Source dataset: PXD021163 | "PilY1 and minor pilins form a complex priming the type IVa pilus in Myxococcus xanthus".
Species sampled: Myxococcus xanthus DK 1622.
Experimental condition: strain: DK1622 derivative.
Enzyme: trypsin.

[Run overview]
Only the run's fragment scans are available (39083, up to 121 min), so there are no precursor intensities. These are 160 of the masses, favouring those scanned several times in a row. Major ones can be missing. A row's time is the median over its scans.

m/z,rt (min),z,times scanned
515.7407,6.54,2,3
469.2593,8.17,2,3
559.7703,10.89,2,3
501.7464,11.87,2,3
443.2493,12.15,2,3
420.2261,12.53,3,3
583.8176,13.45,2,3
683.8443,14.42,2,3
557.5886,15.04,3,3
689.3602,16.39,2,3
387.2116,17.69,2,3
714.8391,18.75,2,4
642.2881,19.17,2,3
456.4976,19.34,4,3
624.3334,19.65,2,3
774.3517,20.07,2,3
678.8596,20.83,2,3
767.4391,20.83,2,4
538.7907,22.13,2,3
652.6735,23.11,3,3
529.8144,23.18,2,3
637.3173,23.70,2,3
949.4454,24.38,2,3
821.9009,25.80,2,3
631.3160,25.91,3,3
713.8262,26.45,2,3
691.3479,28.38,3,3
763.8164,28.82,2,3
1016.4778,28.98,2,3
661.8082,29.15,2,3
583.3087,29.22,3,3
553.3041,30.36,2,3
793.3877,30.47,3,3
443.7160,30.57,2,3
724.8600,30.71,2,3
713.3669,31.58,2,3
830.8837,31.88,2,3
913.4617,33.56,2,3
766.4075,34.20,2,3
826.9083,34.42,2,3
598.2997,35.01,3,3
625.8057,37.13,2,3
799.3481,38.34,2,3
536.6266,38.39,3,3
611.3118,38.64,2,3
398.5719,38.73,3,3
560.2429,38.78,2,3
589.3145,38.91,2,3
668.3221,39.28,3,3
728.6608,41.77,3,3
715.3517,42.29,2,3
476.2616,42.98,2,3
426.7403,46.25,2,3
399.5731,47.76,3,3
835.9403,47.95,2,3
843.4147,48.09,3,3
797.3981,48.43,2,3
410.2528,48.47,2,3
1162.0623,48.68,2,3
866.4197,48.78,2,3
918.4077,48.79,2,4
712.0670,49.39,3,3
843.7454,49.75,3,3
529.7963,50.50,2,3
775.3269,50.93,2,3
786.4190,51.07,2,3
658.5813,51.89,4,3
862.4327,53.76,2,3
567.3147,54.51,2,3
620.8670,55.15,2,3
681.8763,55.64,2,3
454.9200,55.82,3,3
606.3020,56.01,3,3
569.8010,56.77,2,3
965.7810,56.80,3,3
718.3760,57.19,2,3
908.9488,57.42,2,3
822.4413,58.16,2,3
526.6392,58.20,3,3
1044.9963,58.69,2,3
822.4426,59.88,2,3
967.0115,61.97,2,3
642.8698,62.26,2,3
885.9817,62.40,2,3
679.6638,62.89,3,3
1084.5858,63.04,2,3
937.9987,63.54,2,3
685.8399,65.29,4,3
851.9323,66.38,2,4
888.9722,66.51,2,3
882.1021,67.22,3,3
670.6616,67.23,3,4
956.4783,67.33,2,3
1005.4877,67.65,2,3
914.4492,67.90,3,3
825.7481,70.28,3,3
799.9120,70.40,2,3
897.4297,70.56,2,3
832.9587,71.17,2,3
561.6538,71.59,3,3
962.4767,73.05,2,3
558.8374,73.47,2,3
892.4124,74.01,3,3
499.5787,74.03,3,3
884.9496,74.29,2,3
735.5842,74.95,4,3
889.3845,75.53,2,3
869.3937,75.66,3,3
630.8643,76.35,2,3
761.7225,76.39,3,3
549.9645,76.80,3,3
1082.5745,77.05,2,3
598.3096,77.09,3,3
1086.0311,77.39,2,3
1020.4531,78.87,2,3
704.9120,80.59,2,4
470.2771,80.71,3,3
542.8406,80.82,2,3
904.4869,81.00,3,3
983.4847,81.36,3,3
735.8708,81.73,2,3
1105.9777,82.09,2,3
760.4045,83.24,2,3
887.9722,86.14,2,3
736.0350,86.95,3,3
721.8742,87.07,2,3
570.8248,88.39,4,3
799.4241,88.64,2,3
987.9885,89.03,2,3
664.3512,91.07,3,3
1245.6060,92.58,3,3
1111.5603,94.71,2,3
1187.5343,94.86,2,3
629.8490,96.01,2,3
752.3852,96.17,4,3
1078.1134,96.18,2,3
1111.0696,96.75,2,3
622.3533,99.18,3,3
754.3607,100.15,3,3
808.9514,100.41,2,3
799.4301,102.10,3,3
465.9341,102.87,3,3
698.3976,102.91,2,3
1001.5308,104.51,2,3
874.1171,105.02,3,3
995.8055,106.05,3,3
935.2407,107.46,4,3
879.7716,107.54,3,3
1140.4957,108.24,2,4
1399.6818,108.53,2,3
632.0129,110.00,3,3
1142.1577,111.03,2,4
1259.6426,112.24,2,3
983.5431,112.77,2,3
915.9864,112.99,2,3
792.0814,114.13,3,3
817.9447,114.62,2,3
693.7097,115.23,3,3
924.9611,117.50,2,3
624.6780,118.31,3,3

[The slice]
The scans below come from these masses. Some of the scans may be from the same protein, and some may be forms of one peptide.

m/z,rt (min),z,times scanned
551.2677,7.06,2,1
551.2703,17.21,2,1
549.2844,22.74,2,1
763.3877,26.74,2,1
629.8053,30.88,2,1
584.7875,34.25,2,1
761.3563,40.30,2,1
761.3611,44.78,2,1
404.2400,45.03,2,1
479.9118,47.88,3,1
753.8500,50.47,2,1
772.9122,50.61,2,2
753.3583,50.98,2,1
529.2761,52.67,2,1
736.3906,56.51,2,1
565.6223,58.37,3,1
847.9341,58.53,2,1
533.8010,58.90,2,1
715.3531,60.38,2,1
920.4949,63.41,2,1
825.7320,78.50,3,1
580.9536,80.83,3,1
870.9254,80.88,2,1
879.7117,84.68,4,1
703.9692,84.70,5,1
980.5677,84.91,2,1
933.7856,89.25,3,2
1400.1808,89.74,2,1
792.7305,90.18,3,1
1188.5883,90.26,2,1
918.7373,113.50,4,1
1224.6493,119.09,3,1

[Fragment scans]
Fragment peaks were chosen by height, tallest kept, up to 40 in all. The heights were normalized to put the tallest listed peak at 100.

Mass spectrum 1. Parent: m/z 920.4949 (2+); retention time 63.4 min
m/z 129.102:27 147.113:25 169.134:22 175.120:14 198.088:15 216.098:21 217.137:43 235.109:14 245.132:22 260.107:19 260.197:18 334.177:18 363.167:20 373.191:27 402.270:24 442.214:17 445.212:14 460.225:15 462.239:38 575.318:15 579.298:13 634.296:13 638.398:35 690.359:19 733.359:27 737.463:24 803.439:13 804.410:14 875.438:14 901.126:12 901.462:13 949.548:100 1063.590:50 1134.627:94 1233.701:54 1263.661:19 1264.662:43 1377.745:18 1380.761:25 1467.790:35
Call: LMQSFVANPDVHVAALK [secure]
Protein: Antibiotic biosynthesis protein (MXAN_3488, Q1D6P0)
Peaks accounted for:
| m/z | ion |
|---|---|
| 147.11 | y1 |
| 260.20 | y2 |
| 402.27 | y4 |
| 638.40 | y6 |
| 737.46 | y7 |
| 949.55 | y9 |
| 1063.59 | y10 |
| 1134.63 | y11 |
| 1233.70 | y12 |
| 1380.76 | y13 |
| 1467.79 | y14 |
| 245.13 | b2 |
| 373.19 | b3 |
| 460.23 | b4 |
| 129.10 | y1-H2O |
| 442.21 | b4-H2O |
| 217.14 | a2 |
| 198.09 | internal QS-H2O |
| 216.10 | internal QS |
| 235.11 | internal SF |
| 260.11 | internal MQ |
| 334.18 | internal SFV |
| 363.17 | internal QSF |

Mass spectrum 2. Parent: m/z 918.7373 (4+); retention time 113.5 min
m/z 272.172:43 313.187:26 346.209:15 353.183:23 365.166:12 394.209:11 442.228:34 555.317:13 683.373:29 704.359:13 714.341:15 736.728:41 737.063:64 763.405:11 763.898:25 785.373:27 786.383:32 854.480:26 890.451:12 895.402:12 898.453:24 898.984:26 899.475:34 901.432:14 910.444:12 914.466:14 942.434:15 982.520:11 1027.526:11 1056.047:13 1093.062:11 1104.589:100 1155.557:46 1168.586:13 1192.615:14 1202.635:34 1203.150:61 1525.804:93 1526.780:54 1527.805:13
Call: NVVEIDDLQEIPVPGGSITGLPFLGEHSDLAIQAK [probable]
Protein: Antibiotic biosynthesis protein (MXAN_3488, Q1D6P0)
Peaks accounted for:
| m/z | ion |
|---|---|
| 346.21 | y3 |
| 982.52 | y9 |
| 1168.59 | y11 |
| 1525.80 | y14 |
| 763.41 | y14^2+ |
| 898.98 | y17^2+ |
| 1056.05 | y21^2+ |
| 1104.59 | y22^2+ |
| 736.73 | y22^3+ |
| 1202.64 | y24^2+ |
| 313.19 | b3 |
| 442.23 | b4 |
| 555.32 | b5 |
| 785.37 | b7 |
| 898.45 | b8 |
| 1155.56 | b10 |
| 914.47 | precursor-NH3^4+ |
| 737.06 | y22^3+ isotope |

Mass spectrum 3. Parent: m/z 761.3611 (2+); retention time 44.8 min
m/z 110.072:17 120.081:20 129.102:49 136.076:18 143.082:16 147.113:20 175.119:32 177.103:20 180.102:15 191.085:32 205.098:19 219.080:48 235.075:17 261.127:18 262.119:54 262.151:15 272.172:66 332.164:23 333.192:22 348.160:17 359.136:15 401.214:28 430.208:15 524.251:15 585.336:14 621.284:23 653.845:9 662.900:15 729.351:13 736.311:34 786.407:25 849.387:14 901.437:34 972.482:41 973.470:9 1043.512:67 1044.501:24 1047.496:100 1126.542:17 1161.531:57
Call: SMLM[Oxidation]AADSNAIEPR [probable]
Protein: Antibiotic biosynthesis protein (MXAN_3488, Q1D6P0)
Peaks accounted for:
| m/z | ion |
|---|---|
| 175.12 | y1 |
| 272.17 | y2 |
| 401.21 | y3 |
| 585.34 | y5 |
| 786.41 | y7 |
| 901.44 | y8 |
| 972.48 | y9 |
| 1043.51 | y10 |
| 219.08 | b2 |
| 332.16 | b3 |
| 1126.54 | y11-CH4SO |
| 191.09 | a2 |
| 143.08 | internal AA |
| 261.13 | internal LM[Oxidation] |

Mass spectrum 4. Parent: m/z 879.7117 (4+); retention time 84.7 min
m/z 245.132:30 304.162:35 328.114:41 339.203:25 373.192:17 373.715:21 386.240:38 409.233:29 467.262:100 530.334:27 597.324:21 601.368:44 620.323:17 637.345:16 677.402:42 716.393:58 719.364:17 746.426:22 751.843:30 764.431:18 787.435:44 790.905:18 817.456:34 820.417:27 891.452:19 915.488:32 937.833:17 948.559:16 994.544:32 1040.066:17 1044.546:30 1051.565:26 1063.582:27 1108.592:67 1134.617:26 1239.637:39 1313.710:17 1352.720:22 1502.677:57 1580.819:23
Call: LMQSFVANPDVHVAALKNPMLMGGPFINHPAAK [probable]
Protein: Antibiotic biosynthesis protein (MXAN_3488, Q1D6P0)
Peaks accounted for:
| m/z | ion |
|---|---|
| 386.24 | y4 |
| 637.35 | y6 |
| 994.54 | y9 |
| 1051.57 | y10 |
| 1108.59 | y11 |
| 1239.64 | y12 |
| 620.32 | y12^2+ |
| 1352.72 | y13 |
| 245.13 | b2 |
| 373.19 | b3 |
| 891.45 | b8 |
| 1580.82 | b15 |
| 790.91 | b15^2+ |

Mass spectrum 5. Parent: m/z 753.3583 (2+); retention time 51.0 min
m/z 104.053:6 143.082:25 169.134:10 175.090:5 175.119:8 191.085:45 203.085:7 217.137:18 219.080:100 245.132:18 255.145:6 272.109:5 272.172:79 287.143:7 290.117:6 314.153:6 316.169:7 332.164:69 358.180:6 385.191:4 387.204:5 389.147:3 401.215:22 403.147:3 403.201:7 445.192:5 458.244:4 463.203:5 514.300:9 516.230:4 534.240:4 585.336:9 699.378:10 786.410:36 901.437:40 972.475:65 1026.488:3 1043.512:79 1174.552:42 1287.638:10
Against scan 3, the neutral mass is about 16.01 Da lighter. Shared peaks include that scan's y1, y2, y3, y5, y7, y8, y9 and y10.
Call: SMLMAADSNAIEPR [secure]
Protein: Antibiotic biosynthesis protein (MXAN_3488, Q1D6P0)
Peaks accounted for:
| m/z | ion |
|---|---|
| 175.12 | y1 |
| 272.17 | y2 |
| 401.22 | y3 |
| 514.30 | y4 |
| 585.34 | y5 |
| 699.38 | y6 |
| 786.41 | y7 |
| 901.44 | y8 |
| 972.48 | y9 |
| 1043.51 | y10 |
| 1174.55 | y11 |
| 1287.64 | y12 |
| 219.08 | b2 |
| 332.16 | b3 |
| 463.20 | b4 |
| 534.24 | b5 |
| 255.15 | y2-NH3 |
| 1026.49 | y10-NH3 |
| 314.15 | b3-H2O |
| 445.19 | b4-H2O |
| 516.23 | b5-H2O |
| 191.09 | a2 |
| 143.08 | internal AA |
| 175.09 | internal MA-CO |
| 203.09 | internal MA |
| 217.14 | internal ML-CO |
| 245.13 | internal ML |
| 316.17 | internal LMA |
| 387.20 | internal LMAA |
| 389.15 | internal MAAD |
| 104.05 | imm. M |

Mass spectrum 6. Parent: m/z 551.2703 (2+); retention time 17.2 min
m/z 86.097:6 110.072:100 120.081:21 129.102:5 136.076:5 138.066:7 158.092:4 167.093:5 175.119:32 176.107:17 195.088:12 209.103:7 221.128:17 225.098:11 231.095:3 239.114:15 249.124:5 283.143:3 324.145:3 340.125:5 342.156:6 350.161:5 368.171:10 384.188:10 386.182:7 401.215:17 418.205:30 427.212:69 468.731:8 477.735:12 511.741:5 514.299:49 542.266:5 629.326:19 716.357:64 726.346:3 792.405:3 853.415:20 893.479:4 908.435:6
Call: FTHSDLPER [secure]
Protein: Antibiotic biosynthesis protein (MXAN_3488, Q1D6P0)
Peaks accounted for:
| m/z | ion |
|---|---|
| 175.12 | y1 |
| 401.22 | y3 |
| 514.30 | y4 |
| 629.33 | y5 |
| 716.36 | y6 |
| 853.42 | y7 |
| 427.21 | y7^2+ |
| 477.74 | y8^2+ |
| 249.12 | b2 |
| 386.18 | b3 |
| 158.09 | y1-NH3 |
| 384.19 | y3-NH3 |
| 418.21 | y7-H2O^2+ |
| 468.73 | y8-H2O^2+ |
| 368.17 | b3-H2O |
| 221.13 | a2 |
| 542.27 | precursor-H2O^2+ |
| 225.10 | internal HS |
| 239.11 | internal TH |
| 340.13 | internal HSD |
| 86.10 | imm. L/I |
| 110.07 | imm. H |
| 120.08 | imm. F |

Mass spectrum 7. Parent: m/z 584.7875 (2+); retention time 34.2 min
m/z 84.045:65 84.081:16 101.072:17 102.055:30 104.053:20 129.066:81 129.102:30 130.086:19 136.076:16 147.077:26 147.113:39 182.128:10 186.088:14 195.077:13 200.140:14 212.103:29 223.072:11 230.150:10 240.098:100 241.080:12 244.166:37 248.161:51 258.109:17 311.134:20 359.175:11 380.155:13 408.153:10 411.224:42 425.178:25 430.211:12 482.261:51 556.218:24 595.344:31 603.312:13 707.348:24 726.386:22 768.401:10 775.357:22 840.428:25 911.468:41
Call: EQANMLAYTK [secure]
Protein: Antibiotic biosynthesis protein (MXAN_3488, Q1D6P0)
Peaks accounted for:
| m/z | ion |
|---|---|
| 147.11 | y1 |
| 248.16 | y2 |
| 411.22 | y3 |
| 482.26 | y4 |
| 595.34 | y5 |
| 726.39 | y6 |
| 840.43 | y7 |
| 911.47 | y8 |
| 258.11 | b2 |
| 129.10 | y1-H2O |
| 130.09 | y1-NH3 |
| 230.15 | y2-H2O |
| 240.10 | b2-H2O |
| 241.08 | b2-NH3 |
| 311.13 | b3-H2O |
| 425.18 | b4-H2O |
| 556.22 | b5-H2O |
| 102.06 | a1 |
| 186.09 | internal AN |
| 359.18 | internal NML |
| 430.21 | internal ANML |
| 84.05 | imm. E-H2O |
| 84.08 | imm. K-NH3 |
| 101.07 | imm. Q |
| 104.05 | imm. M |
| 136.08 | imm. Y |

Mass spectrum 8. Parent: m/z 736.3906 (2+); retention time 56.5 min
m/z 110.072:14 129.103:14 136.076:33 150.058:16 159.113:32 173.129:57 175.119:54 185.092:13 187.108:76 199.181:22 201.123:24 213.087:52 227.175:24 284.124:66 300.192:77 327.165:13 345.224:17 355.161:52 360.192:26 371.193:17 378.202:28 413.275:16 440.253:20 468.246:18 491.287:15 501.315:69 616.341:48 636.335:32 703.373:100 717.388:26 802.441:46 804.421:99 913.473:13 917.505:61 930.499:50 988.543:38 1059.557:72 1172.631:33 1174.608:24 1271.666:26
Call: SLPDAALSTVQVDR [secure]
Protein: Bacterial Ig-like domain (Group 1)/fibronectin type III domain protein (MXAN_5837, Q1D049)
Peaks accounted for:
| m/z | ion |
|---|---|
| 175.12 | y1 |
| 616.34 | y5 |
| 717.39 | y6 |
| 804.42 | y7 |
| 917.51 | y8 |
| 988.54 | y9 |
| 1174.61 | y11 |
| 1271.67 | y12 |
| 636.34 | y12^2+ |
| 201.12 | b2 |
| 173.13 | a2 |
| 284.12 | internal PDA |
| 355.16 | internal PDAA |
| 371.19 | internal DAAL |
| 468.25 | internal PDAAL |

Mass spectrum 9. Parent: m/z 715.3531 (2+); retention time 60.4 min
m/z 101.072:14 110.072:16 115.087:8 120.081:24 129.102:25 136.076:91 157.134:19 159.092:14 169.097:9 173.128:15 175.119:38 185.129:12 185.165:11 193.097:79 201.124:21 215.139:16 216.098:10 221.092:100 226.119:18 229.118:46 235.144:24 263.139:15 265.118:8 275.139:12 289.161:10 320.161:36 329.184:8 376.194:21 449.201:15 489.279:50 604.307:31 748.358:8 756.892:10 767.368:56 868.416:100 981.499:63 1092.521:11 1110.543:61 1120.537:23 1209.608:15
Call: GYVELTYDLSNR [secure]
Protein: Antibiotic biosynthesis protein (MXAN_3488, Q1D6P0)
Peaks accounted for:
| m/z | ion |
|---|---|
| 175.12 | y1 |
| 289.16 | y2 |
| 376.19 | y3 |
| 489.28 | y4 |
| 604.31 | y5 |
| 767.37 | y6 |
| 868.42 | y7 |
| 981.50 | y8 |
| 1110.54 | y9 |
| 1209.61 | y10 |
| 221.09 | b2 |
| 320.16 | b3 |
| 449.20 | b4 |
| 193.10 | a2 |
| 173.13 | internal LS-CO |
| 201.12 | internal LS |
| 215.14 | internal LT |
| 229.12 | internal VE |
| 235.14 | internal YV-CO |
| 263.14 | internal YV |
| 265.12 | internal TY |
| 136.08 | imm. Y |

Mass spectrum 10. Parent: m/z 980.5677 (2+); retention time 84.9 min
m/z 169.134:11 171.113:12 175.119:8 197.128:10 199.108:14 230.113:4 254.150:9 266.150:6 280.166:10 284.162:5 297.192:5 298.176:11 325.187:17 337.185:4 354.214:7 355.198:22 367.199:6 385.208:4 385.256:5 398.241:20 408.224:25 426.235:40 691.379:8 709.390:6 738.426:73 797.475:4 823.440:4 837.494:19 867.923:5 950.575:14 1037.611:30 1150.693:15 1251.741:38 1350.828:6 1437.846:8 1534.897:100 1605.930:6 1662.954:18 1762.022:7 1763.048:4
Call: TPVGAPSVTLSLVPAGGAPLR [secure]
Protein: Bacterial Ig-like domain (Group 1)/fibronectin type III domain protein (MXAN_5837, Q1D049)
Peaks accounted for:
| m/z | ion |
|---|---|
| 175.12 | y1 |
| 385.26 | y3 |
| 738.43 | y8 |
| 837.49 | y9 |
| 950.58 | y10 |
| 1037.61 | y11 |
| 1150.69 | y12 |
| 1251.74 | y13 |
| 1437.85 | y15 |
| 1534.90 | y16 |
| 1605.93 | y17 |
| 1662.95 | y18 |
| 1762.02 | y19 |
| 199.11 | b2 |
| 298.18 | b3 |
| 355.20 | b4 |
| 426.24 | b5 |
| 709.39 | b8 |
| 280.17 | b3-H2O |
| 337.19 | b4-H2O |
| 408.22 | b5-H2O |
| 691.38 | b8-H2O |
| 171.11 | a2 |
| 398.24 | a5 |
| 169.13 | internal PV-CO |
| 197.13 | internal PV |
| 254.15 | internal PVG |
| 266.15 | internal PSV-H2O |
| 284.16 | internal PSV |
| 325.19 | internal PVGA |
| 385.21 | internal PSVT |

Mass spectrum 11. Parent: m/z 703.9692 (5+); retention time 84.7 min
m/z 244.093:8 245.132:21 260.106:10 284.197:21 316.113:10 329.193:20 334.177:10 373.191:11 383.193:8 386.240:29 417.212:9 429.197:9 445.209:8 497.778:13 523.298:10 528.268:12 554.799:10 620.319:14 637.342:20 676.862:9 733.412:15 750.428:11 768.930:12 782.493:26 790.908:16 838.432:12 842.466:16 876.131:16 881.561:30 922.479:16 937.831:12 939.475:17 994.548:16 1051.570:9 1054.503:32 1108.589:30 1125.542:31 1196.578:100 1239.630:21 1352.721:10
Same neutral mass as scan 4, at another charge and at about the same time. Shared peaks include that scan's y4, y6, y9, y10, y11, y12, y12^2+ and y13.
Call: LMQSFVANPDVHVAALKNPMLMGGPFINHPAAK [probable]
Protein: Antibiotic biosynthesis protein (MXAN_3488, Q1D6P0)
Peaks accounted for:
| m/z | ion |
|---|---|
| 386.24 | y4 |
| 523.30 | y5 |
| 637.34 | y6 |
| 750.43 | y7 |
| 994.55 | y9 |
| 497.78 | y9^2+ |
| 1051.57 | y10 |
| 1108.59 | y11 |
| 554.80 | y11^2+ |
| 1239.63 | y12 |
| 620.32 | y12^2+ |
| 1352.72 | y13 |
| 676.86 | y13^2+ |
| 245.13 | b2 |
| 373.19 | b3 |
| 838.43 | b16-H2O^2+ |
| 334.18 | internal SFV |
Further peaks fit a co-eluting peptide: LVAADTMNFWIK, charge 2, m/z 704.87; its peaks: b3 284.20, y7 939.48, y8 1054.50, y9 1125.54, y10 1196.58

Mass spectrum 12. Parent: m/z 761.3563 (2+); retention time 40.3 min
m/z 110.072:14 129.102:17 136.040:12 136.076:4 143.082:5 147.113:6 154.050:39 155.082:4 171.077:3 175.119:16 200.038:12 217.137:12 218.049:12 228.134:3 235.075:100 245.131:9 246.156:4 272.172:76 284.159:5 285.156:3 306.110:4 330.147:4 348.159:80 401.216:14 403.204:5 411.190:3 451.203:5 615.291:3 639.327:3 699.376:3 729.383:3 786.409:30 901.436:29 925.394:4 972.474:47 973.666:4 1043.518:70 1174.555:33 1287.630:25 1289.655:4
Same precursor as scan 3, but 4 min earlier. A modification may sit on another residue here, which would move the fragments between the two sites. Recurring here: that scan's y1, y2, y3, y7, y8, y9 and y10.
Call: SM[Oxidation]LMAADSNAIEPR [secure]
Protein: Antibiotic biosynthesis protein (MXAN_3488, Q1D6P0)
Peaks accounted for:
| m/z | ion |
|---|---|
| 175.12 | y1 |
| 272.17 | y2 |
| 401.22 | y3 |
| 699.38 | y6 |
| 786.41 | y7 |
| 901.44 | y8 |
| 972.47 | y9 |
| 1043.52 | y10 |
| 1174.56 | y11 |
| 1287.63 | y12 |
| 235.08 | b2 |
| 348.16 | b3 |
| 171.08 | b2-CH4SO |
| 284.16 | b3-CH4SO |
| 330.15 | b3-H2O |
| 143.08 | internal AA |
| 217.14 | internal LM-CO |
| 245.13 | internal LM |

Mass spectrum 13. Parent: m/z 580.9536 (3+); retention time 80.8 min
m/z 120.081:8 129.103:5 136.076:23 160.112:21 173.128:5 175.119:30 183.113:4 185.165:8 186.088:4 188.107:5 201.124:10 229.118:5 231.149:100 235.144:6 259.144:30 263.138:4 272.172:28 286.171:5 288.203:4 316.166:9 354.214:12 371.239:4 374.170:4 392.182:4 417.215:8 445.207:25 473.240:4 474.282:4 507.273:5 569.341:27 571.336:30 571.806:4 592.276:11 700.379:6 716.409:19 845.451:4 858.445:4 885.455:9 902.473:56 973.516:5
Call: EVYVYAMGQEPWLR [secure]
Protein: Antibiotic biosynthesis protein (MXAN_3488, Q1D6P0)
Peaks accounted for:
| m/z | ion |
|---|---|
| 175.12 | y1 |
| 288.20 | y2 |
| 474.28 | y3 |
| 571.34 | y4 |
| 286.17 | y4^2+ |
| 700.38 | y5 |
| 885.46 | y7 |
| 229.12 | b2 |
| 392.18 | b3 |
| 374.17 | b3-H2O |
| 473.24 | b4-H2O |
| 201.12 | a2 |
| 136.08 | imm. Y |

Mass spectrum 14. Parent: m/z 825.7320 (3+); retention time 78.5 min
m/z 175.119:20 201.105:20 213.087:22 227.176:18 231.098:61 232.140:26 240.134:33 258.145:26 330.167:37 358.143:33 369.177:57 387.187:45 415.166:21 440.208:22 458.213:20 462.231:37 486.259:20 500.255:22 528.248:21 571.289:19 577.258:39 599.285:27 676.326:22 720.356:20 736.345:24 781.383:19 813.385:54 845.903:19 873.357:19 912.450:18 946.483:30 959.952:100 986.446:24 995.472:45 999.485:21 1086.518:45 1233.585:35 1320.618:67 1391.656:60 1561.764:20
Call: GVTEVAPMEGLASFSSVHVDTEGR [secure]
Protein: Bacterial Ig-like domain (Group 1)/fibronectin type III domain protein (MXAN_5837, Q1D049)
Peaks accounted for:
| m/z | ion |
|---|---|
| 175.12 | y1 |
| 232.14 | y2 |
| 462.23 | y4 |
| 577.26 | y5 |
| 676.33 | y6 |
| 813.39 | y7 |
| 912.45 | y8 |
| 999.49 | y9 |
| 1086.52 | y10 |
| 1233.59 | y11 |
| 1320.62 | y12 |
| 1391.66 | y13 |
| 1561.76 | y15 |
| 781.38 | y15^2+ |
| 845.90 | y16^2+ |
| 959.95 | y18^2+ |
| 995.47 | y19^2+ |
| 258.15 | b3 |
| 387.19 | b4 |
| 486.26 | b5 |
| 240.13 | b3-H2O |
| 369.18 | b4-H2O |
| 213.09 | internal TE-H2O |
| 231.10 | internal TE |
| 330.17 | internal VTE |
| 358.14 | internal PME |
| 415.17 | internal PMEG |
| 528.25 | internal PMEGL |
| 599.29 | internal PMEGLA |

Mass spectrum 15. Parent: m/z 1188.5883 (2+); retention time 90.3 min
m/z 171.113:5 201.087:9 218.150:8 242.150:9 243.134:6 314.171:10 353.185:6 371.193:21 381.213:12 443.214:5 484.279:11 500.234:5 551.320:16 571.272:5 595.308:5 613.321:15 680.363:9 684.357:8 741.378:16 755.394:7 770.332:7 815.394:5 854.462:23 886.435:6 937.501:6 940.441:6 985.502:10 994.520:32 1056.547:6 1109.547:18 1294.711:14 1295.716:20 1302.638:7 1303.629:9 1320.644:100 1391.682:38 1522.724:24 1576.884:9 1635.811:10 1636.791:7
Call: AVAELEQLMAPNN[Deamidated]GGSLEGLYAK [secure]
Protein: Antibiotic biosynthesis protein (MXAN_3488, Q1D6P0)
Peaks accounted for:
| m/z | ion |
|---|---|
| 218.15 | y2 |
| 381.21 | y3 |
| 551.32 | y5 |
| 680.36 | y6 |
| 937.50 | y9 |
| 994.52 | y10 |
| 1109.55 | y11 |
| 1320.64 | y13 |
| 1391.68 | y14 |
| 1522.72 | y15 |
| 1635.81 | y16 |
| 171.11 | b2 |
| 242.15 | b3 |
| 371.19 | b4 |
| 484.28 | b5 |
| 613.32 | b6 |
| 741.38 | b7 |
| 854.46 | b8 |
| 985.50 | b9 |
| 1056.55 | b10 |
| 1302.64 | y13-H2O |
| 1303.63 | y13-NH3 |
| 353.19 | b4-H2O |
| 595.31 | b6-H2O |
| 201.09 | internal AE |
| 243.13 | internal EL |
| 314.17 | internal AEL |
| 443.21 | internal AELE |
| 500.23 | internal ELEQ |

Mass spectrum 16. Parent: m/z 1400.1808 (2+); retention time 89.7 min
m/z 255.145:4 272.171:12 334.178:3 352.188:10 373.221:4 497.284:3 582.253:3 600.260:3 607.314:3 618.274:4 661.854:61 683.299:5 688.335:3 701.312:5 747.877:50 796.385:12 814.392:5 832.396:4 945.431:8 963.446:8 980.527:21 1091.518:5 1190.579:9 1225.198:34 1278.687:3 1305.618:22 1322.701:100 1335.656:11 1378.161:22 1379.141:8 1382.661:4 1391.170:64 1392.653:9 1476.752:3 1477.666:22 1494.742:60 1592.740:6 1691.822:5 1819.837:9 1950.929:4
Call: ESSQSVTLMQVDGDWRPYIFSTPR [secure]
Protein: Antibiotic biosynthesis protein (MXAN_3488, Q1D6P0)
Peaks accounted for:
| m/z | ion |
|---|---|
| 272.17 | y2 |
| 373.22 | y3 |
| 607.31 | y5 |
| 980.53 | y8 |
| 1322.70 | y10 |
| 1494.74 | y12 |
| 747.88 | y12^2+ |
| 1335.66 | y23^2+ |
| 618.27 | b6 |
| 832.40 | b8 |
| 963.45 | b9 |
| 1091.52 | b10 |
| 1190.58 | b11 |
| 1305.62 | b12 |
| 1477.67 | b14 |
| 1819.84 | b16 |
| 255.15 | y2-NH3 |
| 1476.75 | y12-H2O |
| 1592.74 | y13-NH3 |
| 796.39 | y13-H2O^2+ |
| 1691.82 | y14-NH3 |
| 1950.93 | y16-NH3 |
| 600.26 | b6-H2O |
| 701.31 | b7-H2O |
| 814.39 | b8-H2O |
| 945.43 | b9-H2O |
| 1391.17 | precursor-H2O^2+ |

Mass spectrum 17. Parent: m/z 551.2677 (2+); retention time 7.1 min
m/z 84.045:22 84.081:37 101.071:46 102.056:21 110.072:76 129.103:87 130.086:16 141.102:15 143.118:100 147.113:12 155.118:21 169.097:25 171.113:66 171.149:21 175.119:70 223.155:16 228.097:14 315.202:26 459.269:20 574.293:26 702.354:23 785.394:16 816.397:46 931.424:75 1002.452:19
Call: VADNQDNAVR [secure]
Protein: Bacterial Ig-like domain (Group 1)/fibronectin type III domain protein (MXAN_5837, Q1D049)
Peaks accounted for:
| m/z | ion |
|---|---|
| 175.12 | y1 |
| 459.27 | y4 |
| 574.29 | y5 |
| 702.35 | y6 |
| 816.40 | y7 |
| 931.42 | y8 |
| 1002.45 | y9 |
| 171.11 | b2 |
| 143.12 | a2 |
| 84.05 | imm. Q-NH3 |
| 101.07 | imm. Q |

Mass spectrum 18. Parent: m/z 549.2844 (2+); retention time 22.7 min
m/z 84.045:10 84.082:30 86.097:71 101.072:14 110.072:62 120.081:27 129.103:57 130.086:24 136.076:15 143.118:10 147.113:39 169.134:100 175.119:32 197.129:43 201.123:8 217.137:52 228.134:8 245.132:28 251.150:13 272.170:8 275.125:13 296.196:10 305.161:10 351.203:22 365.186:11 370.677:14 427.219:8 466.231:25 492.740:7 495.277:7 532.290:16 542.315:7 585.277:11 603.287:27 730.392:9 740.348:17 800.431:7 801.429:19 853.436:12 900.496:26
Call: LMLHHN[Deamidated]GFK [secure]
Protein: Antibiotic biosynthesis protein (MXAN_3488, Q1D6P0)
Peaks accounted for:
| m/z | ion |
|---|---|
| 147.11 | y1 |
| 351.20 | y3 |
| 466.23 | y4 |
| 603.29 | y5 |
| 740.35 | y6 |
| 370.68 | y6^2+ |
| 853.44 | y7 |
| 427.22 | y7^2+ |
| 492.74 | y8^2+ |
| 245.13 | b2 |
| 495.28 | b4 |
| 129.10 | y1-H2O |
| 130.09 | y1-NH3 |
| 217.14 | a2 |
| 251.15 | internal LH |
| 275.13 | internal HH |
| 84.08 | imm. K-NH3 |
| 86.10 | imm. L/I |
| 110.07 | imm. H |
| 120.08 | imm. F |

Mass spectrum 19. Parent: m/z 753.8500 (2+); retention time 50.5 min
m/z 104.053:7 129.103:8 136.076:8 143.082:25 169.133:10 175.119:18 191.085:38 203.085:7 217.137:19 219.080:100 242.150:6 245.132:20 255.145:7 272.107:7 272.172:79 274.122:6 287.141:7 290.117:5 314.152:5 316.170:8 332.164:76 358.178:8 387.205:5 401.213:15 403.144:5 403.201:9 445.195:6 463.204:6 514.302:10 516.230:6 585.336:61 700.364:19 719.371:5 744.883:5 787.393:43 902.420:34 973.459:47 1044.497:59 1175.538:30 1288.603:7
Against scan 5, this peptide measures about 0.98 Da heavier. The peaks in common include scan 5's b2, b3, b4, y1, y2, y3, y4 and y5. Moved by the same mass: that scan's y6 to 700.36, y7 to 787.39, y8 to 902.42, y9 to 973.46, y10 to 1044.50.
Call: SMLMAADSN[Deamidated]AIEPR [secure]
Protein: Antibiotic biosynthesis protein (MXAN_3488, Q1D6P0)
Peaks accounted for:
| m/z | ion |
|---|---|
| 175.12 | y1 |
| 272.17 | y2 |
| 401.21 | y3 |
| 514.30 | y4 |
| 585.34 | y5 |
| 700.36 | y6 |
| 787.39 | y7 |
| 902.42 | y8 |
| 973.46 | y9 |
| 1044.50 | y10 |
| 1175.54 | y11 |
| 219.08 | b2 |
| 332.16 | b3 |
| 463.20 | b4 |
| 255.15 | y2-NH3 |
| 314.15 | b3-H2O |
| 445.20 | b4-H2O |
| 516.23 | b5-H2O |
| 191.09 | a2 |
| 143.08 | internal AA |
| 203.09 | internal MA |
| 217.14 | internal ML-CO |
| 245.13 | internal ML |
| 274.12 | internal MAA |
| 316.17 | internal LMA |
| 387.21 | internal LMAA |
| 104.05 | imm. M |

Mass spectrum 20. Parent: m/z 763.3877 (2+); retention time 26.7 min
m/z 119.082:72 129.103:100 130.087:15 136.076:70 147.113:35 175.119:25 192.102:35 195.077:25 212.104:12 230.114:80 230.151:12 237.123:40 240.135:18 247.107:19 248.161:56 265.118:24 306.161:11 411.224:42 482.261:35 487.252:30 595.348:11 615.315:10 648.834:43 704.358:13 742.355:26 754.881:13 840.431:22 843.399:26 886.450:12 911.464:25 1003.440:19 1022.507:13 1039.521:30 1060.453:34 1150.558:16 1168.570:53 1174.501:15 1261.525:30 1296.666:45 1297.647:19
Against scan 7, the neutral mass is about 357.20 Da heavier. Shared peaks include that scan's y1, y2, y3, y4, y5, y7 and y8. Moved by the same mass: scan 7's b2 to 615.32 (b5 here).
Call: TQKEQANMLAYTK [secure]
Protein: Antibiotic biosynthesis protein (MXAN_3488, Q1D6P0)
Peaks accounted for:
| m/z | ion |
|---|---|
| 147.11 | y1 |
| 248.16 | y2 |
| 411.22 | y3 |
| 482.26 | y4 |
| 595.35 | y5 |
| 840.43 | y7 |
| 911.46 | y8 |
| 1039.52 | y9 |
| 1168.57 | y10 |
| 1296.67 | y11 |
| 648.83 | y11^2+ |
| 230.11 | b2 |
| 487.25 | b4 |
| 615.32 | b5 |
| 129.10 | y1-H2O |
| 130.09 | y1-NH3 |
| 230.15 | y2-H2O |
| 1022.51 | y9-NH3 |
| 1150.56 | y10-H2O |
| 704.36 | y12-NH3^2+ |
| 212.10 | b2-H2O |
| 754.88 | precursor-NH3^2+ |
| 136.08 | imm. Y |
Further peaks fit a co-eluting peptide: YTSNGC[Carbamidomethyl]TSSYVMR, charge 2, m/z 763.33; its peaks: y1 175.12, b2 265.12, y2 306.16, y6 742.36, y7 843.40, y8 1003.44, y9 1060.45, y10 1174.50, y11 1261.53

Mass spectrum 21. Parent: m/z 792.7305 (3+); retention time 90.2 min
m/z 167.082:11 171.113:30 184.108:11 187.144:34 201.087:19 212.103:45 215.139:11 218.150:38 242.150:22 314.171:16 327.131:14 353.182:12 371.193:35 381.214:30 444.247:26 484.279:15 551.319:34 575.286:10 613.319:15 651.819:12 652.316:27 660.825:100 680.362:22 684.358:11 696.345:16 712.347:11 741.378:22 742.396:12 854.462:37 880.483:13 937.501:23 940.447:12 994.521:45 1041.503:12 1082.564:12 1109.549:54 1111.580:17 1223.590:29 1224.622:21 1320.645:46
Same neutral mass as scan 15, in a different charge state and at about the same time. The peaks in common include that scan's y2, y3, y5, y6, y9, y10, y11 and y13.
Call: AVAELEQLMAPNN[Deamidated]GGSLEGLYAK [secure]
Protein: Antibiotic biosynthesis protein (MXAN_3488, Q1D6P0)
Peaks accounted for:
| m/z | ion |
|---|---|
| 218.15 | y2 |
| 381.21 | y3 |
| 551.32 | y5 |
| 680.36 | y6 |
| 880.48 | y8 |
| 937.50 | y9 |
| 994.52 | y10 |
| 1109.55 | y11 |
| 1223.59 | y12 |
| 1320.65 | y13 |
| 660.83 | y13^2+ |
| 696.35 | y14^2+ |
| 712.35 | y20^3+ |
| 171.11 | b2 |
| 242.15 | b3 |
| 371.19 | b4 |
| 484.28 | b5 |
| 613.32 | b6 |
| 741.38 | b7 |
| 854.46 | b8 |
| 651.82 | y13-H2O^2+ |
| 652.32 | y13-NH3^2+ |
| 353.18 | b4-H2O |
| 184.11 | internal PN-CO |
| 201.09 | internal AE |
| 212.10 | internal PN |
| 314.17 | internal AEL |
| 327.13 | internal PNN[Deamidated] |

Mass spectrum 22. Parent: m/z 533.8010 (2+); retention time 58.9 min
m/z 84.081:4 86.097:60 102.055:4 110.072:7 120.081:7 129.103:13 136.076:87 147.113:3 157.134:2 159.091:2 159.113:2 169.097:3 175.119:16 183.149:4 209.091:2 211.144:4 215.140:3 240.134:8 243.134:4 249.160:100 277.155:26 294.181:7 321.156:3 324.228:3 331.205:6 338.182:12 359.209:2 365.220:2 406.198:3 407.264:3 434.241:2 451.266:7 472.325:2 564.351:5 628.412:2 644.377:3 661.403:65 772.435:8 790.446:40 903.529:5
Call: YIEPLLYR [secure]
Protein: Antibiotic biosynthesis protein (MXAN_3488, Q1D6P0)
Peaks accounted for:
| m/z | ion |
|---|---|
| 175.12 | y1 |
| 338.18 | y2 |
| 451.27 | y3 |
| 564.35 | y4 |
| 661.40 | y5 |
| 331.21 | y5^2+ |
| 790.45 | y6 |
| 903.53 | y7 |
| 277.16 | b2 |
| 406.20 | b3 |
| 321.16 | y2-NH3 |
| 434.24 | y3-NH3 |
| 644.38 | y5-NH3 |
| 772.44 | y6-H2O |
| 249.16 | a2 |
| 183.15 | internal PL-CO |
| 211.14 | internal PL |
| 215.14 | internal IE-CO |
| 243.13 | internal IE |
| 324.23 | internal PLL |
| 86.10 | imm. L/I |
| 102.06 | imm. E |
| 136.08 | imm. Y |

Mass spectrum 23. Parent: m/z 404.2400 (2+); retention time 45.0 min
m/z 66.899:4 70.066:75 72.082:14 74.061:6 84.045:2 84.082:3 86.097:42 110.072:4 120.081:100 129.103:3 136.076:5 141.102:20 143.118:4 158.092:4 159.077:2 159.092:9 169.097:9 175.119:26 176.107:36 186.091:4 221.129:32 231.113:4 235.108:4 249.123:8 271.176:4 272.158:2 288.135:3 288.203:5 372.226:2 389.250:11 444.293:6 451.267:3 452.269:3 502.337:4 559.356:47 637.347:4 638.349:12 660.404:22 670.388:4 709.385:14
Call: FTGITLR [secure]
Protein: Bacterial Ig-like domain (Group 1)/fibronectin type III domain protein (MXAN_5837, Q1D049)
Peaks accounted for:
| m/z | ion |
|---|---|
| 175.12 | y1 |
| 288.20 | y2 |
| 389.25 | y3 |
| 502.34 | y4 |
| 559.36 | y5 |
| 660.40 | y6 |
| 249.12 | b2 |
| 158.09 | y1-NH3 |
| 271.18 | y2-NH3 |
| 372.23 | y3-NH3 |
| 231.11 | b2-H2O |
| 288.14 | b3-H2O |
| 221.13 | a2 |
| 159.08 | internal TG |
| 74.06 | imm. T |
| 86.10 | imm. L/I |
| 120.08 | imm. F |

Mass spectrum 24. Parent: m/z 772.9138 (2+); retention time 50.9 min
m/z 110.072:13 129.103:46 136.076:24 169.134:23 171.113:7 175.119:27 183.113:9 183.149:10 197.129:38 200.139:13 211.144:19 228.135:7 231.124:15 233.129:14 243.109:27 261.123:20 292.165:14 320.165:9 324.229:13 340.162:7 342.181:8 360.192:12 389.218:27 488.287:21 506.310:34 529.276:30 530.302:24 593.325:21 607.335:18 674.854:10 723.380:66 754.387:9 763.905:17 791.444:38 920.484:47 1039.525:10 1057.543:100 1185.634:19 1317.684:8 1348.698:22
Call: VPYKHEGLDALFR [secure]
Protein: Antibiotic biosynthesis protein (MXAN_3488, Q1D6P0)
Peaks accounted for:
| m/z | ion |
|---|---|
| 175.12 | y1 |
| 506.31 | y4 |
| 791.44 | y7 |
| 920.48 | y8 |
| 1057.54 | y9 |
| 529.28 | y9^2+ |
| 1185.63 | y10 |
| 593.33 | y10^2+ |
| 1348.70 | y11 |
| 674.85 | y11^2+ |
| 723.38 | y12^2+ |
| 197.13 | b2 |
| 360.19 | b3 |
| 488.29 | b4 |
| 754.39 | b6 |
| 1039.53 | b9 |
| 342.18 | b3-H2O |
| 607.34 | b5-H2O |
| 169.13 | a2 |
| 763.91 | precursor-H2O^2+ |
| 171.11 | internal GL |
| 233.13 | internal PY-CO |
| 261.12 | internal PY |
| 292.17 | internal YK |
| 389.22 | internal PYK |
| 110.07 | imm. H |
| 136.08 | imm. Y |

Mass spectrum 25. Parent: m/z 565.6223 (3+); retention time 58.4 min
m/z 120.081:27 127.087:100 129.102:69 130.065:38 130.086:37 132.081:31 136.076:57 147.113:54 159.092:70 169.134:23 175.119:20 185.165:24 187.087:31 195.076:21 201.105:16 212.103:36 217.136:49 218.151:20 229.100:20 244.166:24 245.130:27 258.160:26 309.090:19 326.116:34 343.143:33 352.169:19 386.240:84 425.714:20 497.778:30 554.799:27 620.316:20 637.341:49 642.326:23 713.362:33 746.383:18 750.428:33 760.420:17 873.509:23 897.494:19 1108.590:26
Relative to scan 11, the neutral mass is about 1820.96 Da lighter. Shared peaks include that scan's y4, y6, y7, y9^2+, y11, y11^2+ and y12^2+.
Call: NPMLMGGPFINHPAAK [secure]
Protein: Antibiotic biosynthesis protein (MXAN_3488, Q1D6P0)
Peaks accounted for:
| m/z | ion |
|---|---|
| 147.11 | y1 |
| 218.15 | y2 |
| 386.24 | y4 |
| 637.34 | y6 |
| 750.43 | y7 |
| 897.49 | y8 |
| 497.78 | y9^2+ |
| 1108.59 | y11 |
| 554.80 | y11^2+ |
| 620.32 | y12^2+ |
| 212.10 | b2 |
| 343.14 | b3 |
| 129.10 | y1-H2O |
| 130.09 | y1-NH3 |
| 195.08 | b2-NH3 |
| 326.12 | b3-NH3 |
| 201.11 | internal PM-CO |
| 217.14 | internal ML-CO |
| 229.10 | internal PM |
| 245.13 | internal ML |
| 120.08 | imm. F |

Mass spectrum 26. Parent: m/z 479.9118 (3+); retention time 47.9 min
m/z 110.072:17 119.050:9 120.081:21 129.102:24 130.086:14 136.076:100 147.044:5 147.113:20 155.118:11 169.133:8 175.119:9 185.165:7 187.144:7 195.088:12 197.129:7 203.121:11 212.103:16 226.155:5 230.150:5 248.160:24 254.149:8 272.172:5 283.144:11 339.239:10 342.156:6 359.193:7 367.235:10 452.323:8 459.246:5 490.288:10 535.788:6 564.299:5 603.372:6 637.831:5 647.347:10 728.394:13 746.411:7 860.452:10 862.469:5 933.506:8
Call: YFGHAC[Carbamidomethyl]VLLETK [secure]
Protein: Antibiotic biosynthesis protein (MXAN_3488, Q1D6P0)
Peaks accounted for:
| m/z | ion |
|---|---|
| 147.11 | y1 |
| 248.16 | y2 |
| 490.29 | y4 |
| 603.37 | y5 |
| 862.47 | y7 |
| 933.51 | y8 |
| 535.79 | y9^2+ |
| 564.30 | y10^2+ |
| 637.83 | y11^2+ |
| 129.10 | y1-H2O |
| 130.09 | y1-NH3 |
| 230.15 | y2-H2O |
| 359.19 | y3-H2O |
| 283.14 | a2 |
| 195.09 | internal GH |
| 342.16 | internal FGH |
| 110.07 | imm. H |
| 120.08 | imm. F |
| 136.08 | imm. Y |

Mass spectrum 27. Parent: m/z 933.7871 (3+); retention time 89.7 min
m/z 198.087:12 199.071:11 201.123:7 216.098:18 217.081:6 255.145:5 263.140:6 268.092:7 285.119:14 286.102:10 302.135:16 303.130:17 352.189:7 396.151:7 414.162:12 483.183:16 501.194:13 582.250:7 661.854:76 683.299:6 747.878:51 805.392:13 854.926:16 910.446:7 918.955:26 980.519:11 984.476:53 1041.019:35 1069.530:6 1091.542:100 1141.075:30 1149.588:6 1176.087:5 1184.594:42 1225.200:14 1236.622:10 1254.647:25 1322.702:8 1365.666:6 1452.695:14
Same neutral mass as scan 16, in a different charge state and at about the same time. Recurring here: scan 16's y8, y10 and y12^2+.
Call: ESSQSVTLMQVDGDWRPYIFSTPR [secure]
Protein: Antibiotic biosynthesis protein (MXAN_3488, Q1D6P0)
Peaks accounted for:
| m/z | ion |
|---|---|
| 980.52 | y8 |
| 1322.70 | y10 |
| 661.85 | y10^2+ |
| 747.88 | y12^2+ |
| 805.39 | y13^2+ |
| 854.93 | y14^2+ |
| 918.96 | y15^2+ |
| 984.48 | y16^2+ |
| 1041.02 | y17^2+ |
| 1091.54 | y18^2+ |
| 1141.08 | y19^2+ |
| 1184.59 | y20^2+ |
| 217.08 | b2 |
| 255.15 | y2-NH3 |
| 352.19 | y6-NH3^2+ |
| 910.45 | y15-NH3^2+ |
| 1176.09 | y20-NH3^2+ |
| 199.07 | b2-H2O |
| 286.10 | b3-H2O |
| 414.16 | b4-H2O |
| 501.19 | b5-H2O |
| 198.09 | internal SQ-H2O |
| 201.12 | internal VT |
| 216.10 | internal SQ |
| 285.12 | internal SSQ-H2O |
| 303.13 | internal SSQ |
Further peaks fit a co-eluting peptide: SVDISESSNEFLDVVAR, charge 2, m/z 933.96; its peaks: b3 302.14, y10 1149.59, y11 1236.62, y12 1365.67, y13 1452.70

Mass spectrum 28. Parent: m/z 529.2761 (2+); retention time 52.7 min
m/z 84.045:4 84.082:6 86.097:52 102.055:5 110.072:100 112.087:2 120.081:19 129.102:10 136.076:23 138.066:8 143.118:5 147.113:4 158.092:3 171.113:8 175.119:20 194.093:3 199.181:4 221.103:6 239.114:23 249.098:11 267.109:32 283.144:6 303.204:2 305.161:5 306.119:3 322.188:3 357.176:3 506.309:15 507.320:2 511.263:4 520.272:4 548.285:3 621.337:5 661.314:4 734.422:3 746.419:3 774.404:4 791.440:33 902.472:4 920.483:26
Against scan 24, the neutral mass is about 487.28 Da lighter. Shared peaks include that scan's y1, y4, y7 and y8. Moved by the same mass: that scan's b6 to 267.11 (b2 here).
Call: HEGLDALFR [secure]
Protein: Antibiotic biosynthesis protein (MXAN_3488, Q1D6P0)
Peaks accounted for:
| m/z | ion |
|---|---|
| 175.12 | y1 |
| 322.19 | y2 |
| 506.31 | y4 |
| 621.34 | y5 |
| 734.42 | y6 |
| 791.44 | y7 |
| 920.48 | y8 |
| 267.11 | b2 |
| 158.09 | y1-NH3 |
| 305.16 | y2-NH3 |
| 902.47 | y8-H2O |
| 249.10 | b2-H2O |
| 306.12 | b3-H2O |
| 239.11 | a2 |
| 520.27 | precursor-H2O^2+ |
| 143.12 | internal GL-CO |
| 171.11 | internal GL |
| 357.18 | internal GLDA |
| 84.05 | imm. E-H2O |
| 86.10 | imm. L/I |
| 102.06 | imm. E |
| 110.07 | imm. H |
| 112.09 | imm. R-NH3 |
| 120.08 | imm. F |

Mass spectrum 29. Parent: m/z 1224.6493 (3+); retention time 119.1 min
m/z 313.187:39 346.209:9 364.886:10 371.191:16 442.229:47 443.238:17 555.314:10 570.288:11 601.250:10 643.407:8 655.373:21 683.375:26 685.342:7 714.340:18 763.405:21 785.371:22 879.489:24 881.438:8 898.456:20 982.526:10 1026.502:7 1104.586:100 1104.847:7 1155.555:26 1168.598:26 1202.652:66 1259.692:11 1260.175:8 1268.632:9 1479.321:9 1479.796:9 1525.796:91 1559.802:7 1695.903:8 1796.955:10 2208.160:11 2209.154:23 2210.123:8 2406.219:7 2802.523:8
Same neutral mass as scan 2, in a different charge state, but 6 min later. Shared peaks include scan 2's b10, y3, y9, y11, y14, y14^2+, y22^2+ and y24^2+.
Call: NVVEIDDLQEIPVPGGSITGLPFLGEHSDLAIQAK [probable]
Protein: Antibiotic biosynthesis protein (MXAN_3488, Q1D6P0)
Peaks accounted for:
| m/z | ion |
|---|---|
| 346.21 | y3 |
| 643.41 | y6 |
| 982.53 | y9 |
| 1168.60 | y11 |
| 1525.80 | y14 |
| 763.41 | y14^2+ |
| 1695.90 | y16 |
| 1796.96 | y17 |
| 2208.16 | y22 |
| 1104.59 | y22^2+ |
| 1202.65 | y24^2+ |
| 313.19 | b3 |
| 442.23 | b4 |
| 555.31 | b5 |
| 785.37 | b7 |
| 898.46 | b8 |
| 1026.50 | b9 |
| 1155.56 | b10 |
| 1268.63 | b11 |
| 881.44 | b8-NH3 |
| 371.19 | internal LQE |
| 2209.15 | y22 isotope |

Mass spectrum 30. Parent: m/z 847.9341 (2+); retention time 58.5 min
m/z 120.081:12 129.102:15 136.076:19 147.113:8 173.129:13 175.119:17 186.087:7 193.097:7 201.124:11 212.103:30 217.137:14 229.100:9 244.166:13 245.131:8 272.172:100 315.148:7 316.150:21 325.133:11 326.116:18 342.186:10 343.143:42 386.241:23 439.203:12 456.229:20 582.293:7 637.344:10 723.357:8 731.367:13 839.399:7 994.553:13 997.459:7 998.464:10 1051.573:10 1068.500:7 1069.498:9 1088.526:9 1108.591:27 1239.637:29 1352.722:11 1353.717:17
The same neutral mass as scan 25, at another charge and at about the same time. The peaks in common include that scan's b2, b3, y1, y4, y6 and y11.
Call: NPMLMGGPFINHPAAK [probable]
Protein: Antibiotic biosynthesis protein (MXAN_3488, Q1D6P0)
Peaks accounted for:
| m/z | ion |
|---|---|
| 147.11 | y1 |
| 386.24 | y4 |
| 637.34 | y6 |
| 994.55 | y9 |
| 1051.57 | y10 |
| 1108.59 | y11 |
| 1239.64 | y12 |
| 1352.72 | y13 |
| 212.10 | b2 |
| 343.14 | b3 |
| 456.23 | b4 |
| 129.10 | y1-H2O |
| 201.12 | y2-NH3 |
| 325.13 | b3-H2O |
| 326.12 | b3-NH3 |
| 439.20 | b4-NH3 |
| 315.15 | a3 |
| 217.14 | internal ML-CO |
| 229.10 | internal PM |
| 245.13 | internal ML |
| 342.19 | internal PML |
| 120.08 | imm. F |
| 1353.72 | y13 isotope |
Further peaks fit a co-eluting peptide: SLDFYAGTAADSNFSK, charge 2, m/z 847.39; its peaks: b3 316.15, y5 582.29, y10 997.46, y11 1068.50

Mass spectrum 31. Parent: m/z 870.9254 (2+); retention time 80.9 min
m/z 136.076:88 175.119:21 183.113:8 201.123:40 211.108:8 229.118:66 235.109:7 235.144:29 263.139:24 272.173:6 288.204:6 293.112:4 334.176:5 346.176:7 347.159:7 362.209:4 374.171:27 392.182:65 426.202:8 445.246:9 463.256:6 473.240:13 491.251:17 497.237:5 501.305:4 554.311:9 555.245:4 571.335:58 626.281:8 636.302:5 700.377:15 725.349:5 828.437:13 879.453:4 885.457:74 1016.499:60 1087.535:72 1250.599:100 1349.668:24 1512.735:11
The same neutral mass as scan 13, in a different charge state and at about the same time. The peaks in common include scan 13's b2, b3, y1, y2, y4, y5 and y7.
Call: EVYVYAMGQEPWLR [secure]
Protein: Antibiotic biosynthesis protein (MXAN_3488, Q1D6P0)
Peaks accounted for:
| m/z | ion |
|---|---|
| 175.12 | y1 |
| 288.20 | y2 |
| 571.34 | y4 |
| 700.38 | y5 |
| 828.44 | y6 |
| 885.46 | y7 |
| 1016.50 | y8 |
| 1087.54 | y9 |
| 1250.60 | y10 |
| 1349.67 | y11 |
| 1512.74 | y12 |
| 229.12 | b2 |
| 392.18 | b3 |
| 491.25 | b4 |
| 725.35 | b6 |
| 554.31 | y4-NH3 |
| 211.11 | b2-H2O |
| 374.17 | b3-H2O |
| 473.24 | b4-H2O |
| 636.30 | b5-H2O |
| 201.12 | a2 |
| 463.26 | a4 |
| 235.11 | internal YA |
| 235.14 | internal VY-CO |
| 263.14 | internal VY |
| 334.18 | internal VYA |
| 362.21 | internal VYV |
| 426.20 | internal YVY |
| 497.24 | internal YVYA |
| 136.08 | imm. Y |

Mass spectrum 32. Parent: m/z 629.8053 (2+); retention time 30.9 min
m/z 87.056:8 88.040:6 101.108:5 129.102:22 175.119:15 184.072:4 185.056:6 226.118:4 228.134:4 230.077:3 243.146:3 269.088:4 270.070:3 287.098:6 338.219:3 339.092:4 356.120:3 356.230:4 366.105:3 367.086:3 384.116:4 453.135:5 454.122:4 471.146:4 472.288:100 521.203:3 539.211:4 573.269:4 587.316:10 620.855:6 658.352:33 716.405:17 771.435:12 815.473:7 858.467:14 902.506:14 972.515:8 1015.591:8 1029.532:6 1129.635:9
Call: NN[Deamidated]GNSLADPSLR [probable]
Protein: Antibiotic biosynthesis protein (MXAN_3488, Q1D6P0)
Peaks accounted for:
| m/z | ion |
|---|---|
| 175.12 | y1 |
| 472.29 | y4 |
| 587.32 | y5 |
| 658.35 | y6 |
| 771.44 | y7 |
| 858.47 | y8 |
| 972.52 | y9 |
| 1029.53 | y10 |
| 230.08 | b2 |
| 287.10 | b3 |
| 269.09 | b3-H2O |
| 270.07 | b3-NH3 |
| 384.12 | b4-NH3 |
| 471.15 | b5-NH3 |
| 87.06 | a1 |
| 88.04 | imm. D |

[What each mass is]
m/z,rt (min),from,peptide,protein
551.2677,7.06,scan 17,VADNQDNAVR,Bacterial Ig-like domain (Group 1)/fibronectin type III domain protein (Q1D049)
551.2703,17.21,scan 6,FTHSDLPER,Antibiotic biosynthesis protein (Q1D6P0)
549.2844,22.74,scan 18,LMLHHN[Deamidated]GFK,Antibiotic biosynthesis protein (Q1D6P0)
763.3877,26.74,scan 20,TQKEQANMLAYTK,Antibiotic biosynthesis protein (Q1D6P0)
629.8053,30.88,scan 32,NN[Deamidated]GNSLADPSLR,Antibiotic biosynthesis protein (Q1D6P0)
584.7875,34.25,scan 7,EQANMLAYTK,Antibiotic biosynthesis protein (Q1D6P0)
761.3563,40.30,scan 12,SM[Oxidation]LMAADSNAIEPR,Antibiotic biosynthesis protein (Q1D6P0)
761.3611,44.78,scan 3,SMLM[Oxidation]AADSNAIEPR,Antibiotic biosynthesis protein (Q1D6P0)
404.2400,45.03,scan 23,FTGITLR,Bacterial Ig-like domain (Group 1)/fibronectin type III domain protein (Q1D049)
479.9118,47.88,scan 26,YFGHAC[Carbamidomethyl]VLLETK,Antibiotic biosynthesis protein (Q1D6P0)
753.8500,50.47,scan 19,SMLMAADSN[Deamidated]AIEPR,Antibiotic biosynthesis protein (Q1D6P0)
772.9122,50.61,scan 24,VPYKHEGLDALFR,Antibiotic biosynthesis protein (Q1D6P0)
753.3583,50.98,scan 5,SMLMAADSNAIEPR,Antibiotic biosynthesis protein (Q1D6P0)
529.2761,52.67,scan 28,HEGLDALFR,Antibiotic biosynthesis protein (Q1D6P0)
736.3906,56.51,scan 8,SLPDAALSTVQVDR,Bacterial Ig-like domain (Group 1)/fibronectin type III domain protein (Q1D049)
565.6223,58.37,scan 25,NPMLMGGPFINHPAAK,Antibiotic biosynthesis protein (Q1D6P0)
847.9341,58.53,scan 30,NPMLMGGPFINHPAAK,Antibiotic biosynthesis protein (Q1D6P0)
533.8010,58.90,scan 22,YIEPLLYR,Antibiotic biosynthesis protein (Q1D6P0)
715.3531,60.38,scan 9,GYVELTYDLSNR,Antibiotic biosynthesis protein (Q1D6P0)
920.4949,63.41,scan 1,LMQSFVANPDVHVAALK,Antibiotic biosynthesis protein (Q1D6P0)
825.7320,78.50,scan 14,GVTEVAPMEGLASFSSVHVDTEGR,Bacterial Ig-like domain (Group 1)/fibronectin type III domain protein (Q1D049)
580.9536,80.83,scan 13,EVYVYAMGQEPWLR,Antibiotic biosynthesis protein (Q1D6P0)
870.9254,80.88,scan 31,EVYVYAMGQEPWLR,Antibiotic biosynthesis protein (Q1D6P0)
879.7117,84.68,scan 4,LMQSFVANPDVHVAALKNPMLMGGPFINHPAAK,Antibiotic biosynthesis protein (Q1D6P0)
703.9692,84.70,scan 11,LMQSFVANPDVHVAALKNPMLMGGPFINHPAAK,Antibiotic biosynthesis protein (Q1D6P0)
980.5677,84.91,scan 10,TPVGAPSVTLSLVPAGGAPLR,Bacterial Ig-like domain (Group 1)/fibronectin type III domain protein (Q1D049)
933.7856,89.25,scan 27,ESSQSVTLMQVDGDWRPYIFSTPR,Antibiotic biosynthesis protein (Q1D6P0)
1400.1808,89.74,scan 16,ESSQSVTLMQVDGDWRPYIFSTPR,Antibiotic biosynthesis protein (Q1D6P0)
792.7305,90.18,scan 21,AVAELEQLMAPNN[Deamidated]GGSLEGLYAK,Antibiotic biosynthesis protein (Q1D6P0)
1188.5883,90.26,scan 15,AVAELEQLMAPNN[Deamidated]GGSLEGLYAK,Antibiotic biosynthesis protein (Q1D6P0)
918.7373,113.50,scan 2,NVVEIDDLQEIPVPGGSITGLPFLGEHSDLAIQAK,Antibiotic biosynthesis protein (Q1D6P0)
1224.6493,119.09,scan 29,NVVEIDDLQEIPVPGGSITGLPFLGEHSDLAIQAK,Antibiotic biosynthesis protein (Q1D6P0)

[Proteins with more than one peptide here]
- Scans 1, 2, 3, 4, 5, 6, 7, 9, 11, 12, 13, 15, 16, 18, 19, 20, 21, 22, 24, 25, 26, 27, 28, 29, 30, 31 and 32: 18 peptides of Antibiotic biosynthesis protein (MXAN_3488, Q1D6P0). These scans cover residues 44-76, 87-122, 129-140, 145-152, 158-181, 192-204, 253-264, 285-293, 327-382, 393-406 and 473-486 of its 529 residues.
- Scans 8, 10, 14, 17 and 23: 5 peptides of Bacterial Ig-like domain (Group 1)/fibronectin type III domain protein (MXAN_5837, Q1D049). These scans cover residues 40-53, 318-324, 387-431 and 544-553 of its 1854 residues.